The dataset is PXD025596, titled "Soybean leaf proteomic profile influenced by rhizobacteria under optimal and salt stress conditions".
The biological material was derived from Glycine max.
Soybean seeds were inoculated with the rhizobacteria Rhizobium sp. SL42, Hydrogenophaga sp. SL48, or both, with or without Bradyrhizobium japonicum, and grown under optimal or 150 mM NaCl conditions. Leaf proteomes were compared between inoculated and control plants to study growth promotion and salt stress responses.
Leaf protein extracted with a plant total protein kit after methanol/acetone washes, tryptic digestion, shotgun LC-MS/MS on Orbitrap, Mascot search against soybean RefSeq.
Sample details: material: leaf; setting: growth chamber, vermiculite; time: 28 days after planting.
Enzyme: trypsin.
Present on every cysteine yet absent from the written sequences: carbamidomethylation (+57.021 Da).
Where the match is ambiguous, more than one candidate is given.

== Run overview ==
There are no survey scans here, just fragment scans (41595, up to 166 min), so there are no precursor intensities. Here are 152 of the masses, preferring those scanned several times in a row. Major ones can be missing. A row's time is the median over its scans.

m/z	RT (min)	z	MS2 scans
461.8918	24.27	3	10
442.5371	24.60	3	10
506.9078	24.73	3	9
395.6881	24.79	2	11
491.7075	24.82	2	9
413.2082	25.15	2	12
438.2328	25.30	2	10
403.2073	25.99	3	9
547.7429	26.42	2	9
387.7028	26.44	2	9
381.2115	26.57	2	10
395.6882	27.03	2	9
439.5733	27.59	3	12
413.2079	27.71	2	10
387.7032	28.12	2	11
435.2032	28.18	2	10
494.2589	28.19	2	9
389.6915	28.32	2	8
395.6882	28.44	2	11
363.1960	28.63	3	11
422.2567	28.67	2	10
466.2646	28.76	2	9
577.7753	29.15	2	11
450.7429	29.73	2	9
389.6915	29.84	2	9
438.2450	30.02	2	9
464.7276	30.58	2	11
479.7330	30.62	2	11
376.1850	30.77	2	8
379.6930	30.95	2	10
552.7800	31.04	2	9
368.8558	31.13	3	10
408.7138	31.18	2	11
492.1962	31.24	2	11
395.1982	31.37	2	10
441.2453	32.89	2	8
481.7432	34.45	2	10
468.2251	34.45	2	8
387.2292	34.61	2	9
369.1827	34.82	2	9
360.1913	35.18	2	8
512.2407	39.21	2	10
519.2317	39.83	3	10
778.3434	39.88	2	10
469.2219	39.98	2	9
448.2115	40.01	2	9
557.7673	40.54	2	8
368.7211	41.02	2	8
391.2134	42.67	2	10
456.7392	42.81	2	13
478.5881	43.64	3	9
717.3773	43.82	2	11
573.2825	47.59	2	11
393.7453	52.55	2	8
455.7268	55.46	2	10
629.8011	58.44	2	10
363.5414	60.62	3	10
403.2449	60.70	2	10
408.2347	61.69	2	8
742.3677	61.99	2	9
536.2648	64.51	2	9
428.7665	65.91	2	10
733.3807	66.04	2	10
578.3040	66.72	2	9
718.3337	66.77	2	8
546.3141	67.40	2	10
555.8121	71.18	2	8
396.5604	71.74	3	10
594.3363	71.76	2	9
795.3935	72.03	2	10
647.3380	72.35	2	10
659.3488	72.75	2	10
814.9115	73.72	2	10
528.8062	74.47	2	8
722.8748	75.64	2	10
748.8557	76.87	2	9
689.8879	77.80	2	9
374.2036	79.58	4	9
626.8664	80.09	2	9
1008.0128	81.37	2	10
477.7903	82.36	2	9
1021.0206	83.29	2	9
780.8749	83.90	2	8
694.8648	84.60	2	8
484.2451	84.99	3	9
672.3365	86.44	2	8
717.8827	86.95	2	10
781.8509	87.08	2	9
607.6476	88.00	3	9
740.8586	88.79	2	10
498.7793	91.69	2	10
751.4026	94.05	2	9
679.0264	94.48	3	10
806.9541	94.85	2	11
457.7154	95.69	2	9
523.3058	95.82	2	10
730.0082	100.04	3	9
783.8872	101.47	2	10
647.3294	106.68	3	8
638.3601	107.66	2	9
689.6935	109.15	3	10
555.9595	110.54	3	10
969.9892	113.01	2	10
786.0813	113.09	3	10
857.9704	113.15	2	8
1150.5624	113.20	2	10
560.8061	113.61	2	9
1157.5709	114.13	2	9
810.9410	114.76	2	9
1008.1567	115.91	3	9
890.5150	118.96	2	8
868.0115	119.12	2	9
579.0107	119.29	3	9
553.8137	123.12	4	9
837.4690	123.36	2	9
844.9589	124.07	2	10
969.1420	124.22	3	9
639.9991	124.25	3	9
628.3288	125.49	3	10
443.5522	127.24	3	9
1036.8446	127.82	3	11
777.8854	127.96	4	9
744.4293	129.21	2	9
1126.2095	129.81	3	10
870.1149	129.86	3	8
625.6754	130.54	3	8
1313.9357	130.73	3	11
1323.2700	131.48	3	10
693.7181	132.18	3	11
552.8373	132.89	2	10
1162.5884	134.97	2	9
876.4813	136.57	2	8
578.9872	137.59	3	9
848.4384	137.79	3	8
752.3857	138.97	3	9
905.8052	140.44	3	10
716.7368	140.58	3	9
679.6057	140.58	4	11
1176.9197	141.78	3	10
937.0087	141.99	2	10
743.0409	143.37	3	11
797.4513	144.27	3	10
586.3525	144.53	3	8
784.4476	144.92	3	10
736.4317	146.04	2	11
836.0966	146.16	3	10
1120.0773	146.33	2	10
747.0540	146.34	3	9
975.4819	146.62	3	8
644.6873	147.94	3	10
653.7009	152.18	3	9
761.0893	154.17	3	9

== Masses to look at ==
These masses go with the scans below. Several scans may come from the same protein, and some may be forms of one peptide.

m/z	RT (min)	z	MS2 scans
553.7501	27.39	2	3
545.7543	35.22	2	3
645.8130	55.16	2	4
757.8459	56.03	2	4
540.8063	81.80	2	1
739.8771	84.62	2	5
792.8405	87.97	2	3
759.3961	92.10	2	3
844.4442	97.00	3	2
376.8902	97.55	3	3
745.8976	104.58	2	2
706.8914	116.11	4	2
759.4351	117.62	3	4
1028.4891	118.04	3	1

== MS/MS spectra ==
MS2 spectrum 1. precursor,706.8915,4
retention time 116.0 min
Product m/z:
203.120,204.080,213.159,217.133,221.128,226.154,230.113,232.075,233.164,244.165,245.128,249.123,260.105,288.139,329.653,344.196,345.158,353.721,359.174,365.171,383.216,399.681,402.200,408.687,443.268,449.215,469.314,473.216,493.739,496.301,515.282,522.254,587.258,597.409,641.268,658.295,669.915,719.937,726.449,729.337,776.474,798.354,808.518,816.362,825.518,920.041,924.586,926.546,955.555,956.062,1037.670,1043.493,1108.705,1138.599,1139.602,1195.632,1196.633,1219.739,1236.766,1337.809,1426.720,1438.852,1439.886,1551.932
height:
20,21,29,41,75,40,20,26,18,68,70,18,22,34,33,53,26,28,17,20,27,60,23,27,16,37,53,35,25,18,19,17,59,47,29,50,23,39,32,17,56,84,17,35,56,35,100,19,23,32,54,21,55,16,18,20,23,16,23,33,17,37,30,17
Hits:
1. CALQNAASVAGMVLTTQAIVVEKPKPK [99%]
Labelled peaks: {"a2": 204.08, "internal-VL": 213.16, "y2-H2O": 226.15, "internal-TQ": 230.11, "b2": 232.08, "y2": 244.17, "internal-AGM": 260.11, "internal-GMV": 288.14, "internal-MVL": 344.20, "b3": 345.16, "internal-VAGM": 359.17, "internal-TTQA": 402.20, "y4": 469.31, "b4": 473.22, "b5": 587.26, "y5": 597.41, "b6-NH3": 641.27, "b6": 658.30, "y13++": 719.94, "y6": 726.45, "b7": 729.34, "y14++": 776.47, "b8-H2O": 798.35, "b8": 816.36, "y7": 825.52, "y17++": 920.04, "y8": 924.59, "y18++": 955.56, "y18++ isotope": 956.06, "y9": 1037.67, "b11": 1043.49, "y10": 1108.71, "y11-NH3": 1219.74, "y11": 1236.77, "y12": 1337.81, "y13": 1438.85, "y14": 1551.93}

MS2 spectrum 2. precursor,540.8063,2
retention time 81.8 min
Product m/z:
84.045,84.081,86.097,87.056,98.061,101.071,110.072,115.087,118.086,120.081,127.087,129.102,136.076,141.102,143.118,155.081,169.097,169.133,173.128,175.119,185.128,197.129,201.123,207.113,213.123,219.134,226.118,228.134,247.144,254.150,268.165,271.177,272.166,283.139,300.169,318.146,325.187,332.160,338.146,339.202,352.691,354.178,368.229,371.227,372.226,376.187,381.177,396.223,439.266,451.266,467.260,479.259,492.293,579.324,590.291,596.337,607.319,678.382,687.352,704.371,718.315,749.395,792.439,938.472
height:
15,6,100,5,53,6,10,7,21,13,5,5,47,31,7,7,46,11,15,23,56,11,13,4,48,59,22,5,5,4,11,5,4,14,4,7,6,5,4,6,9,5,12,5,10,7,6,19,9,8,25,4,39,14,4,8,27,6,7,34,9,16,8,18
Hits:
1. APVAGAPQGLTV [99%]
Labelled peaks: {"Q-NH3 immonium": 84.05, "L/I immonium": 86.10, "Q immonium": 101.07, "y1": 118.09, "a2": 141.10, "b2": 169.10, "y2-H2O": 201.12, "y2": 219.13, "internal-GAP": 226.12, "internal-VAG": 228.13, "b3": 268.17, "internal-PQG": 283.14, "internal-PVAG": 325.19, "b4": 339.20, "internal-GAPQ": 354.18, "a5": 368.23, "y4-H2O": 371.23, "b5": 396.22, "a6": 439.27, "b6": 467.26, "y6-H2O": 596.34, "b9": 749.40}

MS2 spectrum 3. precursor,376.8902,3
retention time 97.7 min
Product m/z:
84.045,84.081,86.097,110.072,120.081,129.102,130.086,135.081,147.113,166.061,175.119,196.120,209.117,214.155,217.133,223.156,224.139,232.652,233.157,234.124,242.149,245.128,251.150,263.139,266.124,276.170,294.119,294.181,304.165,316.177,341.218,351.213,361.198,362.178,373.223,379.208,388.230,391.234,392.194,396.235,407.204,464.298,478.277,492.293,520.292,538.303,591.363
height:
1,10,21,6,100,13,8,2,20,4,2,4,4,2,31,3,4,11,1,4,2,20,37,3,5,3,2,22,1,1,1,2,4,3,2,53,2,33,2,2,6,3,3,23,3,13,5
Hits:
1. LHQIVFPFK [90%]
2. LHQLVFPFK [10%]
Labelled peaks, taking the likeliest candidate: {"Q-NH3 immonium": 84.05, "K-NH3 immonium": 84.08, "L/I immonium": 86.10, "H immonium": 110.07, "F immonium": 120.08, "y1-H2O": 129.10, "y1-NH3": 130.09, "y1": 147.11, "y3++": 196.12, "internal-QI-CO": 214.16, "internal-FP-CO": 217.13, "a2": 223.16, "internal-QI": 242.15, "internal-FP": 245.13, "b2": 251.15, "internal-HQ": 266.12, "y2-H2O": 276.17, "y2": 294.18, "internal-QIV": 341.22, "a3": 351.21, "b3-H2O": 361.20, "b3-NH3": 362.18, "y3-H2O": 373.22, "b3": 379.21, "y3": 391.23, "internal-FPF": 392.19, "a4": 464.30, "internal-HQIV": 478.28, "b4": 492.29, "y4-H2O": 520.29, "y4": 538.30, "b5": 591.36}

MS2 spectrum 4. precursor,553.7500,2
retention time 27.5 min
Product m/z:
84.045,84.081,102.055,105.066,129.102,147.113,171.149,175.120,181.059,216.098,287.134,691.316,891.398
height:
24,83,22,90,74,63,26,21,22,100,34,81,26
Hits:
1. SQAEPSSDSAK [90%]
Labelled peaks: {"E-H2O immonium": 84.05, "K-NH3 immonium": 84.08, "E immonium": 102.06, "y1-H2O": 129.10, "y1": 147.11, "b2": 216.10, "b3": 287.13, "y7": 691.32, "y9": 891.40}

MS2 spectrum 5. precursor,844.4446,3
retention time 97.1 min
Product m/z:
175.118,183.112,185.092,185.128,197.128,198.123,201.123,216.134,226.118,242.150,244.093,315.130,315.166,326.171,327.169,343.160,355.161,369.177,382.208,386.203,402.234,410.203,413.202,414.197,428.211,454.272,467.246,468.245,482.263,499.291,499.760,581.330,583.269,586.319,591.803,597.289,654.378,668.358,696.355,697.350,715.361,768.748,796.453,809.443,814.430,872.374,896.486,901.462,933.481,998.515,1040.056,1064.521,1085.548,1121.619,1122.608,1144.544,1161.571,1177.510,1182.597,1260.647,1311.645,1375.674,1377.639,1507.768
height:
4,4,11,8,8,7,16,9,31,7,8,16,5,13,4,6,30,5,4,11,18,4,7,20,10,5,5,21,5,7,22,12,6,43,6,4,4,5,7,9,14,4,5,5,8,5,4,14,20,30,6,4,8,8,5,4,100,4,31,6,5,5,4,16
Hits:
1. DLPQELLSKPVEPSPSVEPSPSAK [99%]
Labelled peaks: {"a2": 201.12, "b3": 326.17, "internal-SPSA": 343.16, "internal-PQE": 355.16, "internal-PSPS": 369.18, "y4": 402.23, "internal-VEPS": 413.20, "internal-LPQE": 468.25, "y10++": 499.76, "internal-PQELL": 581.33, "b5": 583.27, "y6": 586.32, "y12++": 591.80, "internal-PSPSVE": 597.29, "a6": 668.36, "b6": 696.36, "y7-H2O": 697.35, "y7": 715.36, "b7": 809.44, "y8": 814.43, "y9": 901.46, "y10": 998.52, "y11": 1085.55, "b10": 1121.62, "y12": 1182.60, "y13": 1311.65, "y15": 1507.77}

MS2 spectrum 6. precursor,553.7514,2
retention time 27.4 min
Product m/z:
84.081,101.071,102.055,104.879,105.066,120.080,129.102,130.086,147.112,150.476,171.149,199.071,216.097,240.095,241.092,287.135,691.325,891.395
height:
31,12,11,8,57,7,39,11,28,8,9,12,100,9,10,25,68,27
The same precursor as scan 4 and at about the same time. Recurring here: that scan's b2, b3, y1 and y7.
Hits:
1. SQAEPSSDSAK [90%]
Labelled peaks: {"K-NH3 immonium": 84.08, "Q immonium": 101.07, "E immonium": 102.06, "y1-H2O": 129.10, "y1-NH3": 130.09, "y1": 147.11, "b2-NH3": 199.07, "b2": 216.10, "b3": 287.14, "y7": 691.33}

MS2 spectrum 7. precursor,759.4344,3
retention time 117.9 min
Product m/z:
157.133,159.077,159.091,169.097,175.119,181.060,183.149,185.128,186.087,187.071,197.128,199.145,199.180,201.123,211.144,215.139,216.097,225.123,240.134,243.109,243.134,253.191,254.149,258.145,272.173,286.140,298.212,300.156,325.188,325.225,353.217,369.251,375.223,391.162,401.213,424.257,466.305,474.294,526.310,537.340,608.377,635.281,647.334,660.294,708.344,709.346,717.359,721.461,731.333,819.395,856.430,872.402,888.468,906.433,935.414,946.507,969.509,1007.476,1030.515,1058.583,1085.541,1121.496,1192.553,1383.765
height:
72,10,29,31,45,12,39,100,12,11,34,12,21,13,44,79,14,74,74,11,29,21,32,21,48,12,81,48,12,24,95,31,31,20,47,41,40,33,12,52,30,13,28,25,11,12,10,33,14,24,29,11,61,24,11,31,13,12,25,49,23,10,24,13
Hits:
1. ALIAPAALIAQNAGIEGEVVVEK [99%]
Labelled peaks: {"a2": 157.13, "b2": 185.13, "internal-APA": 240.13, "internal-NAG": 243.11, "y2-H2O": 258.15, "internal-GEV": 286.14, "b3": 298.21, "internal-GIE": 300.16, "internal-IAPA": 353.22, "b4": 369.25, "y3": 375.22, "b5": 466.31, "y4": 474.29, "b6": 537.34, "b7": 608.38, "b8": 721.46, "y8": 888.47, "y10": 1058.58}

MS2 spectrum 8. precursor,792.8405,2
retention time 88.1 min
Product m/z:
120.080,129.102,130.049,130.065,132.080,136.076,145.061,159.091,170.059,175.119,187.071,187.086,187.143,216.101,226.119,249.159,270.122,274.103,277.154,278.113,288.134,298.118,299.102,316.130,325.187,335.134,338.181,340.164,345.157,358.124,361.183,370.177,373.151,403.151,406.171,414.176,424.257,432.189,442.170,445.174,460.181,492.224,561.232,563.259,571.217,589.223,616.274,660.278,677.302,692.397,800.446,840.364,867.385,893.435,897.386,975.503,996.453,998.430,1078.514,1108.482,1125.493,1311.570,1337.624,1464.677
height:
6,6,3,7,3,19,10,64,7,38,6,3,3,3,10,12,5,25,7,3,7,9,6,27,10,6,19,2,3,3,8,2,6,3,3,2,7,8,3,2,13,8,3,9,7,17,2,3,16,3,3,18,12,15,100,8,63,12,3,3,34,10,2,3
Hits:
1. SGEWEVGYNAMADR [99%]
Labelled peaks: {"Y immonium": 136.08, "b2": 145.06, "W immonium": 159.09, "y1": 175.12, "internal-GE": 187.07, "b3": 274.10, "internal-YN": 278.11, "internal-EW-CO": 288.13, "internal-EW-H2O": 298.12, "internal-EW": 316.13, "internal-GYN": 335.13, "y3": 361.18, "internal-GEW": 373.15, "internal-GYNA": 406.17, "a4": 432.19, "b4-H2O": 442.17, "internal-EWE": 445.17, "b4": 460.18, "y4": 492.22, "a5": 561.23, "y5": 563.26, "b5-H2O": 571.22, "b5": 589.22, "y6-NH3": 660.28, "y6": 677.30, "y7": 840.36, "y8": 897.39, "y9": 996.45, "y10": 1125.49, "y11": 1311.57}

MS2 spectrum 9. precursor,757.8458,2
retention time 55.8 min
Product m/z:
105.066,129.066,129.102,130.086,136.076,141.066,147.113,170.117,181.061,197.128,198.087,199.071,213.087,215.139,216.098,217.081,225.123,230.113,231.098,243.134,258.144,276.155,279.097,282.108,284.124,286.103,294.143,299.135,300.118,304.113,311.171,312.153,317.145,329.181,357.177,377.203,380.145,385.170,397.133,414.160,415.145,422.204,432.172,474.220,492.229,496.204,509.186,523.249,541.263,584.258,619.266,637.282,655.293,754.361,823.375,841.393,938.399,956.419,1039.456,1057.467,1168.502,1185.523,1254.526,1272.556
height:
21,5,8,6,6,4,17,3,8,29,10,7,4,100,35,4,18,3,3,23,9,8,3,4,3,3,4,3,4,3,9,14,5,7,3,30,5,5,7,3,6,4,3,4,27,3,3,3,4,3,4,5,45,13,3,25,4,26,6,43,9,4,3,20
Hits:
1. ELSQTDSVYDTEK [99%]
Labelled peaks: {"y1-H2O": 129.10, "y1-NH3": 130.09, "Y immonium": 136.08, "y1": 147.11, "internal-SQ-H2O": 198.09, "internal-TD-H2O": 199.07, "internal-TE-H2O": 213.09, "a2": 215.14, "internal-SQ": 216.10, "internal-TD": 217.08, "b2-H2O": 225.12, "internal-QT": 230.11, "internal-TE": 231.10, "b2": 243.13, "y2-H2O": 258.14, "y2": 276.16, "internal-YD": 279.10, "internal-TDS-H2O": 286.10, "internal-SQT-H2O": 299.14, "internal-TDS": 304.11, "internal-LSQ-H2O": 311.17, "b3-H2O": 312.15, "internal-SQT": 317.15, "internal-LSQ": 329.18, "y3": 377.20, "internal-YDT": 380.15, "internal-SQTD": 432.17, "y4-H2O": 474.22, "y4": 492.23, "internal-YDTE": 509.19, "b5-H2O": 541.26, "y10-H2O++": 584.26, "y5-H2O": 637.28, "y5": 655.29, "y6": 754.36, "y7-H2O": 823.38, "y7": 841.39, "y8": 956.42, "y9-H2O": 1039.46, "y9": 1057.47, "y10-NH3": 1168.50, "y10": 1185.52, "y11": 1272.56}

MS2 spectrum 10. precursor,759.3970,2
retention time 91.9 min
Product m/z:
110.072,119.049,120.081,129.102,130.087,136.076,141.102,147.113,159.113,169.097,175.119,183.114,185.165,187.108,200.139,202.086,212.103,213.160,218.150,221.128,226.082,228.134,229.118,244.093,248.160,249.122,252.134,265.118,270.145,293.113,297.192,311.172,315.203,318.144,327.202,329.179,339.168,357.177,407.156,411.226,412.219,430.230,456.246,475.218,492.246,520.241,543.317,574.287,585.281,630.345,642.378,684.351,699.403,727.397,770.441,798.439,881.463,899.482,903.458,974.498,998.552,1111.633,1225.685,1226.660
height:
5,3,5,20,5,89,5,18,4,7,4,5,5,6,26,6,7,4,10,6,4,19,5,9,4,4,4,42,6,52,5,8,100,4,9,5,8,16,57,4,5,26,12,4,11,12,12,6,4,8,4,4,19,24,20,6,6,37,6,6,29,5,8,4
Hits:
1. YENLVEAGVIDPAK [99%]
Labelled peaks: {"y1-H2O": 129.10, "y1-NH3": 130.09, "Y immonium": 136.08, "internal-PA-CO": 141.10, "y1": 147.11, "internal-PA": 169.10, "internal-LV-CO": 185.17, "y2-H2O": 200.14, "internal-LV": 213.16, "y2": 218.15, "internal-EN-H2O": 226.08, "internal-NL": 228.13, "internal-VE": 229.12, "internal-EN": 244.09, "a2": 265.12, "b2": 293.11, "y3-H2O": 297.19, "y3": 315.20, "internal-NLV": 327.20, "internal-ENL-H2O": 339.17, "internal-ENL": 357.18, "b3": 407.16, "y4-H2O": 412.22, "y4": 430.23, "internal-ENLV": 456.25, "a4": 492.25, "b4": 520.24, "y5": 543.32, "y6": 642.38, "y7": 699.40, "y8": 770.44, "y9": 899.48, "y10": 998.55, "y11": 1111.63, "y12": 1225.69}

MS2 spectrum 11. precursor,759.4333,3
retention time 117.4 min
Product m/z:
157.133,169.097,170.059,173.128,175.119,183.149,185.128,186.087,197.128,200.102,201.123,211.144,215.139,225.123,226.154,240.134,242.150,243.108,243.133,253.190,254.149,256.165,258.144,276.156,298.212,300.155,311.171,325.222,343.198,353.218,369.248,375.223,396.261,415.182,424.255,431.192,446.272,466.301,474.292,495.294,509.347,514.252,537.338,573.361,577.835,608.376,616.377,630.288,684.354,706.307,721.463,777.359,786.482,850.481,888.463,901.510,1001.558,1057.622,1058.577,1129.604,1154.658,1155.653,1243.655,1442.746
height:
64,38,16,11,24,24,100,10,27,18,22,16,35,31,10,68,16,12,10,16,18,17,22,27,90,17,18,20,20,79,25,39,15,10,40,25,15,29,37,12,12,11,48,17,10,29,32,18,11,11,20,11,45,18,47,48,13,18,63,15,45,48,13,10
The same precursor as scan 7. Recurring here: scan 7's b5, b6, b7, b8, y3, y4, y8 and y10.
Hits:
1. ALIAPAALIAQNAGIEGEVVVEK [99%]
Labelled peaks: {"a2": 157.13, "internal-AP": 169.10, "b2": 185.13, "internal-NA": 186.09, "internal-AQ": 200.10, "internal-IE-CO": 215.14, "internal-IE-H2O": 225.12, "internal-APA": 240.13, "internal-AGI": 242.15, "internal-QN": 243.11, "internal-IE": 243.13, "internal-AAL": 256.17, "y2-H2O": 258.14, "y2": 276.16, "b3": 298.21, "internal-GIE": 300.16, "internal-APAA": 311.17, "internal-IAPA": 353.22, "b4": 369.25, "y3": 375.22, "internal-EGEV": 415.18, "b5": 466.30, "y4": 474.29, "a6": 509.35, "b6": 537.34, "y5": 573.36, "b7": 608.38, "b8": 721.46, "y8": 888.46, "y9": 1001.56, "y10": 1058.58, "y11": 1129.60, "y12": 1243.66, "y14": 1442.75}

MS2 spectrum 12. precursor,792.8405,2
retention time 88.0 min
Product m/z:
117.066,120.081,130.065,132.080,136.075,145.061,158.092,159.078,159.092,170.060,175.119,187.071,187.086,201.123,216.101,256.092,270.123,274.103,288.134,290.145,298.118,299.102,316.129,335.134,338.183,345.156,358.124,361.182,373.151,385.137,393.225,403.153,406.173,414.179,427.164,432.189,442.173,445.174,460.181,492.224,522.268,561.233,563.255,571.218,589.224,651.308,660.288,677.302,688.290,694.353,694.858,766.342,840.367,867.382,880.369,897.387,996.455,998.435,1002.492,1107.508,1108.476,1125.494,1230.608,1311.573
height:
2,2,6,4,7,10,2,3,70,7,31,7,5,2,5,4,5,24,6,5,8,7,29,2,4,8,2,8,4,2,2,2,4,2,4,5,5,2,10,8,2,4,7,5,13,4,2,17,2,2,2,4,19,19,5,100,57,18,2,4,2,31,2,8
The same precursor as scan 8 and at about the same time. Recurring here: that scan's y4, y5, y6, y7, y8, y9, y10 and y11.
Hits:
1. SGEWEVGYNAMADR [99%]
Labelled peaks: {"a2": 117.07, "Y immonium": 136.08, "b2": 145.06, "y1-NH3": 158.09, "internal-GE-CO": 159.08, "W immonium": 159.09, "y1": 175.12, "internal-GE": 187.07, "b3-H2O": 256.09, "b3": 274.10, "internal-EW-CO": 288.13, "y2": 290.15, "internal-EW-H2O": 298.12, "internal-EW": 316.13, "internal-GYN": 335.13, "y3": 361.18, "internal-GEW": 373.15, "internal-GYNA": 406.17, "a4": 432.19, "b4-H2O": 442.17, "b4": 460.18, "y4": 492.22, "a5": 561.23, "y5": 563.26, "b5-H2O": 571.22, "b5": 589.22, "y6": 677.30, "b6": 688.29, "y7": 840.37, "y8": 897.39, "y9": 996.46, "y10-NH3": 1108.48, "y10": 1125.49, "y11": 1311.57}

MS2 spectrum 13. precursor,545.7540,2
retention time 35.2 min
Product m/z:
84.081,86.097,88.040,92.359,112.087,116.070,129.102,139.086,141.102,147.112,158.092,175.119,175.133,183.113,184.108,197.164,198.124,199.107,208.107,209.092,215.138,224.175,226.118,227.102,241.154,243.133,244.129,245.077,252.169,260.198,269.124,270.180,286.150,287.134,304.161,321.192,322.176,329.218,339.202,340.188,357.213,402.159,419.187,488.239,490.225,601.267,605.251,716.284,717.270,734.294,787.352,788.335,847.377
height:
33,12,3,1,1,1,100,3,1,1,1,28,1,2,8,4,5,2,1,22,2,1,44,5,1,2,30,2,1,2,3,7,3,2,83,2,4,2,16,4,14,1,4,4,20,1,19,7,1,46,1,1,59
Hits:
1. DKLEDADER [99%]
Labelled peaks: {"K-NH3 immonium": 84.08, "L/I immonium": 86.10, "a1": 88.04, "R-NH3 immonium": 112.09, "y1-NH3": 158.09, "y1": 175.12, "internal-LE-CO": 215.14, "b2-H2O": 226.12, "b2-NH3": 227.10, "internal-LE": 243.13, "b2": 244.13, "internal-ED": 245.08, "y2-H2O": 286.15, "y2-NH3": 287.13, "y2": 304.16, "a3": 329.22, "b3-H2O": 339.20, "b3-NH3": 340.19, "b3": 357.21, "y3-NH3": 402.16, "y3": 419.19, "y8++": 488.24, "y4": 490.23, "y5": 605.25, "y6-H2O": 716.28, "y6-NH3": 717.27, "y6": 734.29, "b7": 787.35, "y7": 847.38}

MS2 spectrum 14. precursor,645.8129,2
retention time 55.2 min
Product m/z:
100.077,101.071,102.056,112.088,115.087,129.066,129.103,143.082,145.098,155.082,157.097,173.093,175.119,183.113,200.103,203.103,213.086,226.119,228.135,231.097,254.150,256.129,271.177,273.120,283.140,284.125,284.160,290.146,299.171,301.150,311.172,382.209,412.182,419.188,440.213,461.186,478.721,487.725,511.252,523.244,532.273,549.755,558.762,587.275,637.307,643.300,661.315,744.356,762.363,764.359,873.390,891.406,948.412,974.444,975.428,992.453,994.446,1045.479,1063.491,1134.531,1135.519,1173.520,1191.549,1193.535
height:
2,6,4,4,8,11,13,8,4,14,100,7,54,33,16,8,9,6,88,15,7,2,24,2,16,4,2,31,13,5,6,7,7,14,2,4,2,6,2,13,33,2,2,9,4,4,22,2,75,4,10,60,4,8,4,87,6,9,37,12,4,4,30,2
Hits:
1. VGAATETELEDR [99%]
Labelled peaks: {"internal-GA-CO": 101.07, "E immonium": 102.06, "R-NH3 immonium": 112.09, "internal-AA-CO": 115.09, "internal-GA": 129.07, "a2": 129.10, "internal-AA": 143.08, "internal-AT-CO": 145.10, "internal-AT-H2O": 155.08, "b2": 157.10, "internal-AT": 173.09, "y1": 175.12, "internal-GAA": 200.10, "internal-TE-CO": 203.10, "internal-TE-H2O": 213.09, "b3": 228.14, "internal-TE": 231.10, "a4": 271.18, "y2-NH3": 273.12, "y2": 290.15, "b4": 299.17, "internal-GAAT": 301.15, "b5-H2O": 382.21, "y3": 419.19, "internal-TETE": 461.19, "y8-H2O++": 487.73, "b6-H2O": 511.25, "y9-H2O++": 523.24, "y4": 532.27, "y10-H2O++": 558.76, "y11-H2O++": 587.28, "y5-H2O": 643.30, "y5": 661.32, "y6-H2O": 744.36, "y6": 762.36, "y7-H2O": 873.39, "y7": 891.41, "y8-H2O": 974.44, "y8-NH3": 975.43, "y8": 992.45, "y9-H2O": 1045.48, "y9": 1063.49, "y10": 1134.53, "y11": 1191.55}

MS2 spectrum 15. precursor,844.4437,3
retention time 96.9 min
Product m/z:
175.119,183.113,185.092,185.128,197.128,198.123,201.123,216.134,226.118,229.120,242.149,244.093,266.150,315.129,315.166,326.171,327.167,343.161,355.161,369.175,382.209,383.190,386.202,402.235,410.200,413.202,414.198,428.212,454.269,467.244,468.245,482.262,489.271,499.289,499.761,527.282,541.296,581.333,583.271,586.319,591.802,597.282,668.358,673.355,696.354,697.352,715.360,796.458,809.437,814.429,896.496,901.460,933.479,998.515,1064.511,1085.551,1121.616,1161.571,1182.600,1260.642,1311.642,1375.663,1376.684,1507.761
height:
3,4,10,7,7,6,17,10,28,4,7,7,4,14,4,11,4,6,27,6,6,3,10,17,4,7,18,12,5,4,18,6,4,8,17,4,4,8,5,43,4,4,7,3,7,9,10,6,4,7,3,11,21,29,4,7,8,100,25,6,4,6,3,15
The same precursor as scan 5 and at about the same time. The peaks in common include scan 5's y9, y10, y10++, y11, y12, y12++, y13 and y15.
Hits:
1. DLPQELLSKPVEPSPSVEPSPSAK [99%]
Labelled peaks: {"a2": 201.12, "b2": 229.12, "b3": 326.17, "internal-SPSA": 343.16, "internal-PQE": 355.16, "internal-PSPS": 369.18, "y4": 402.24, "internal-VEPS": 413.20, "internal-KPVE": 454.27, "internal-LPQE": 468.25, "y5": 489.27, "y10++": 499.76, "internal-PQELL": 581.33, "b5": 583.27, "y6": 586.32, "y12++": 591.80, "a6": 668.36, "b6": 696.35, "y7-H2O": 697.35, "y7": 715.36, "b7": 809.44, "y8": 814.43, "y9": 901.46, "y10": 998.52, "y11": 1085.55, "b10": 1121.62, "y12": 1182.60, "y13": 1311.64, "y15": 1507.76}

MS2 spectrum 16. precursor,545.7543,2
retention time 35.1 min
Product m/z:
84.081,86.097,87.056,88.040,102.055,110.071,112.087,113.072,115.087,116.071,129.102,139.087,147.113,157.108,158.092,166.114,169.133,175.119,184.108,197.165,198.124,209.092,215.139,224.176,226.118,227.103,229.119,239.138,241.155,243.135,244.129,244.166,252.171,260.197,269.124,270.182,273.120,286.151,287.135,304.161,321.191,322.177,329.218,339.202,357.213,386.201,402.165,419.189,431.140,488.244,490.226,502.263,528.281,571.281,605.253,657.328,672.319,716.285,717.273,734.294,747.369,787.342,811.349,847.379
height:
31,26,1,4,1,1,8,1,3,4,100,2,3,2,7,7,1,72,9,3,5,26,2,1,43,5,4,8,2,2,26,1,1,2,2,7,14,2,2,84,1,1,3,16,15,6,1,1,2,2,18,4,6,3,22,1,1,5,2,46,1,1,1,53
The same precursor as scan 13 and at about the same time. Recurring here: scan 13's y1, y2, y3, y4, y5, y6, y7 and y8++.
Hits:
1. DKLEDADER [99%]
Labelled peaks: {"K-NH3 immonium": 84.08, "L/I immonium": 86.10, "a1": 88.04, "E immonium": 102.06, "R-NH3 immonium": 112.09, "y1-H2O": 157.11, "y1-NH3": 158.09, "y1": 175.12, "internal-LE-CO": 215.14, "b2-H2O": 226.12, "b2-NH3": 227.10, "internal-LE": 243.14, "b2": 244.13, "y2-H2O": 286.15, "y2-NH3": 287.14, "y2": 304.16, "a3": 329.22, "b3-H2O": 339.20, "b3": 357.21, "y3-NH3": 402.17, "y3": 419.19, "internal-EDAD": 431.14, "y8++": 488.24, "y4": 490.23, "y5": 605.25, "b6": 672.32, "y6-H2O": 716.29, "y6-NH3": 717.27, "y6": 734.29, "b7": 787.34, "y7": 847.38}

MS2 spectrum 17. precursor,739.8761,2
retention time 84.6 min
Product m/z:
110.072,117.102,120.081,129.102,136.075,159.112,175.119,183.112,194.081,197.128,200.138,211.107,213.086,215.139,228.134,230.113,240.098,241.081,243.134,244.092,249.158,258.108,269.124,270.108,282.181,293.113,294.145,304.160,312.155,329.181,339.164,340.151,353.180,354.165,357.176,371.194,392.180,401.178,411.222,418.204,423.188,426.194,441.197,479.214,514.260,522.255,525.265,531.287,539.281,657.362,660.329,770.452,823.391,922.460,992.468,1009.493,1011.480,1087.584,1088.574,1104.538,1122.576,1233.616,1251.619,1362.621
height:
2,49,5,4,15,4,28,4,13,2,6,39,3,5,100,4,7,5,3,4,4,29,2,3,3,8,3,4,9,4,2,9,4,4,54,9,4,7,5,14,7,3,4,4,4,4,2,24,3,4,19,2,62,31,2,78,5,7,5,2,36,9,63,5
Hits:
1. VQELSVYEINER [99%]
Labelled peaks: {"Y immonium": 136.08, "y1": 175.12, "a2": 200.14, "b2-NH3": 211.11, "internal-EL-CO": 215.14, "b2": 228.13, "internal-QE-CO": 230.11, "internal-QE-H2O": 240.10, "internal-EL": 243.13, "internal-NE": 244.09, "internal-QE": 258.11, "internal-YE": 293.11, "y2": 304.16, "a3": 329.18, "b3-H2O": 339.16, "b3-NH3": 340.15, "internal-QEL-H2O": 353.18, "b3": 357.18, "internal-QEL": 371.19, "internal-VYE": 392.18, "y3-NH3": 401.18, "y3": 418.20, "internal-SVYE": 479.21, "y4-NH3": 514.26, "y4": 531.29, "b5-H2O": 539.28, "y5": 660.33, "y6": 823.39, "y7": 922.46, "y8-NH3": 992.47, "y8": 1009.49, "y9": 1122.58, "y10-H2O": 1233.62, "y10": 1251.62}

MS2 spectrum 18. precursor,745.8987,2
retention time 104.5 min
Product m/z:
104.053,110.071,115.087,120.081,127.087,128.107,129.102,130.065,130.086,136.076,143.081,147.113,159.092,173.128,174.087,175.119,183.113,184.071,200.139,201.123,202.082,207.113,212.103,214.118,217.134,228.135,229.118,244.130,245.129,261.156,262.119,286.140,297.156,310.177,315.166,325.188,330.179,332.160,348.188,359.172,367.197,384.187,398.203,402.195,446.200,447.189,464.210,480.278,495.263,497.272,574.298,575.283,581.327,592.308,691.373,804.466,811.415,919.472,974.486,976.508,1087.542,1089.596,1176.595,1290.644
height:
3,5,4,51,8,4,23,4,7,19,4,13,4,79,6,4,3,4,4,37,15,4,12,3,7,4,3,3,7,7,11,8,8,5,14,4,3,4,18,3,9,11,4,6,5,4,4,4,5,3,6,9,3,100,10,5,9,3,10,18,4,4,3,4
Hits:
1. TVNSLGDLVPFSNK [99%]
Labelled peaks: {"F immonium": 120.08, "y1-H2O": 129.10, "y1-NH3": 130.09, "y1": 147.11, "a2": 173.13, "internal-NS-CO": 174.09, "b2-H2O": 183.11, "internal-NS-H2O": 184.07, "b2": 201.12, "internal-NS": 202.08, "internal-VN": 214.12, "internal-PF-CO": 217.13, "internal-DL": 229.12, "y2-NH3": 244.13, "internal-PF": 245.13, "y2": 261.16, "internal-LGD": 286.14, "b3-H2O": 297.16, "b3": 315.17, "y3-H2O": 330.18, "internal-PFS": 332.16, "y3": 348.19, "b4-H2O": 384.19, "b4": 402.20, "internal-PFSN": 446.20, "y4": 495.26, "b5-H2O": 497.27, "y5-H2O": 574.30, "y5-NH3": 575.28, "y5": 592.31, "y6": 691.37, "y7": 804.47, "y9": 976.51, "y10": 1089.60}

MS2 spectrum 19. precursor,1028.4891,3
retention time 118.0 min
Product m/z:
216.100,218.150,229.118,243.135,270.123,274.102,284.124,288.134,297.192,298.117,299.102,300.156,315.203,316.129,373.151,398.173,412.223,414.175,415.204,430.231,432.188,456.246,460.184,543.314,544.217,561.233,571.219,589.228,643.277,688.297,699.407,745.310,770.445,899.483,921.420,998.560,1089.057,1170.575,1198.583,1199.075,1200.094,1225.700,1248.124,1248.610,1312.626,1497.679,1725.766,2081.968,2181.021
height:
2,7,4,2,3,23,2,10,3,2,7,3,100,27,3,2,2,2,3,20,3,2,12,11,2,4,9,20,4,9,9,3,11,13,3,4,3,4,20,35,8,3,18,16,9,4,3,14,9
Relative to scan 8, this peptide measures about 1498.78 Da heavier. Shared peaks include that scan's b3, b4 and b5.
Hits:
1. SGEWEVGYNAMADRYENLVEAGVIDPAK [99%]
Labelled peaks: {"y2": 218.15, "internal-EV": 229.12, "b3": 274.10, "internal-DPA": 284.12, "internal-EW-CO": 288.13, "y3-H2O": 297.19, "internal-EW-H2O": 298.12, "internal-VEA": 300.16, "y3": 315.20, "internal-EW": 316.13, "internal-GEW": 373.15, "y4-H2O": 412.22, "y4": 430.23, "a4": 432.19, "internal-ENLV": 456.25, "b4": 460.18, "y5": 543.31, "a5": 561.23, "b5-H2O": 571.22, "b5": 589.23, "b6": 688.30, "y7": 699.41, "b7": 745.31, "y8": 770.45, "y9": 899.48, "y10": 998.56, "y22++": 1198.58, "y22++ isotope": 1199.08, "y12": 1225.70, "y23++": 1248.12, "y24++": 1312.63}

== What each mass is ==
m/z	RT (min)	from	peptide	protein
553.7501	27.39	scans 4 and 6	SQAEPSSDSAK	AOC3
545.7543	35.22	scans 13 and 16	DKLEDADER	RuBisCO large subunit-binding protein subunit alpha, chloroplastic (I1LR60)
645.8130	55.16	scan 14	VGAATETELEDR	RuBisCO large subunit-binding protein subunit alpha, chloroplastic (I1LR60)
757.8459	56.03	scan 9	ELSQTDSVYDTEK	RuBisCO large subunit-binding protein subunit alpha, chloroplastic (I1LR60)
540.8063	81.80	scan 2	APVAGAPQGLTV	RuBisCO large subunit-binding protein subunit alpha, chloroplastic (I1LR60)
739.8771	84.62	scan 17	VQELSVYEINER	AOC3
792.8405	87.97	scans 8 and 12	SGEWEVGYNAMADR	RuBisCO large subunit-binding protein subunit alpha, chloroplastic (I1LR60)
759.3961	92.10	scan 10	YENLVEAGVIDPAK	RuBisCO large subunit-binding protein subunit alpha, chloroplastic (I1LR60)
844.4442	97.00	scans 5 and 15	DLPQELLSKPVEPSPSVEPSPSAK	AOC3
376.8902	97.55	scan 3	LHQIVFPFK	AOC3
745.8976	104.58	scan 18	TVNSLGDLVPFSNK	AOC3
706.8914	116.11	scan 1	CALQNAASVAGMVLTTQAIVVEKPKPK	RuBisCO large subunit-binding protein subunit alpha, chloroplastic (I1LR60)
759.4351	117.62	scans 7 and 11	ALIAPAALIAQNAGIEGEVVVEK	RuBisCO large subunit-binding protein subunit alpha, chloroplastic (I1LR60)
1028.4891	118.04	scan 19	SGEWEVGYNAMADRYENLVEAGVIDPAK	RuBisCO large subunit-binding protein subunit alpha, chloroplastic (I1LR60)

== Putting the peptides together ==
- Scans 1, 2, 7, 8, 9, 10, 11, 12, 13, 14, 16 and 19: 9 peptides of RuBisCO large subunit-binding protein subunit alpha, chloroplastic (LOC100775463, I1LR60). These scans cover residues 394-406, 423-434, 473-481, 490-512, 515-542 and 546-584 of its 584 residues.
- Scans 3, 4, 5, 6, 15, 17 and 18: 5 peptides of allene-oxide cyclase (AOC3, F6KBT3). These scans cover residues 75-97, 111-124, 201-209 and 221-244 of its 257 residues.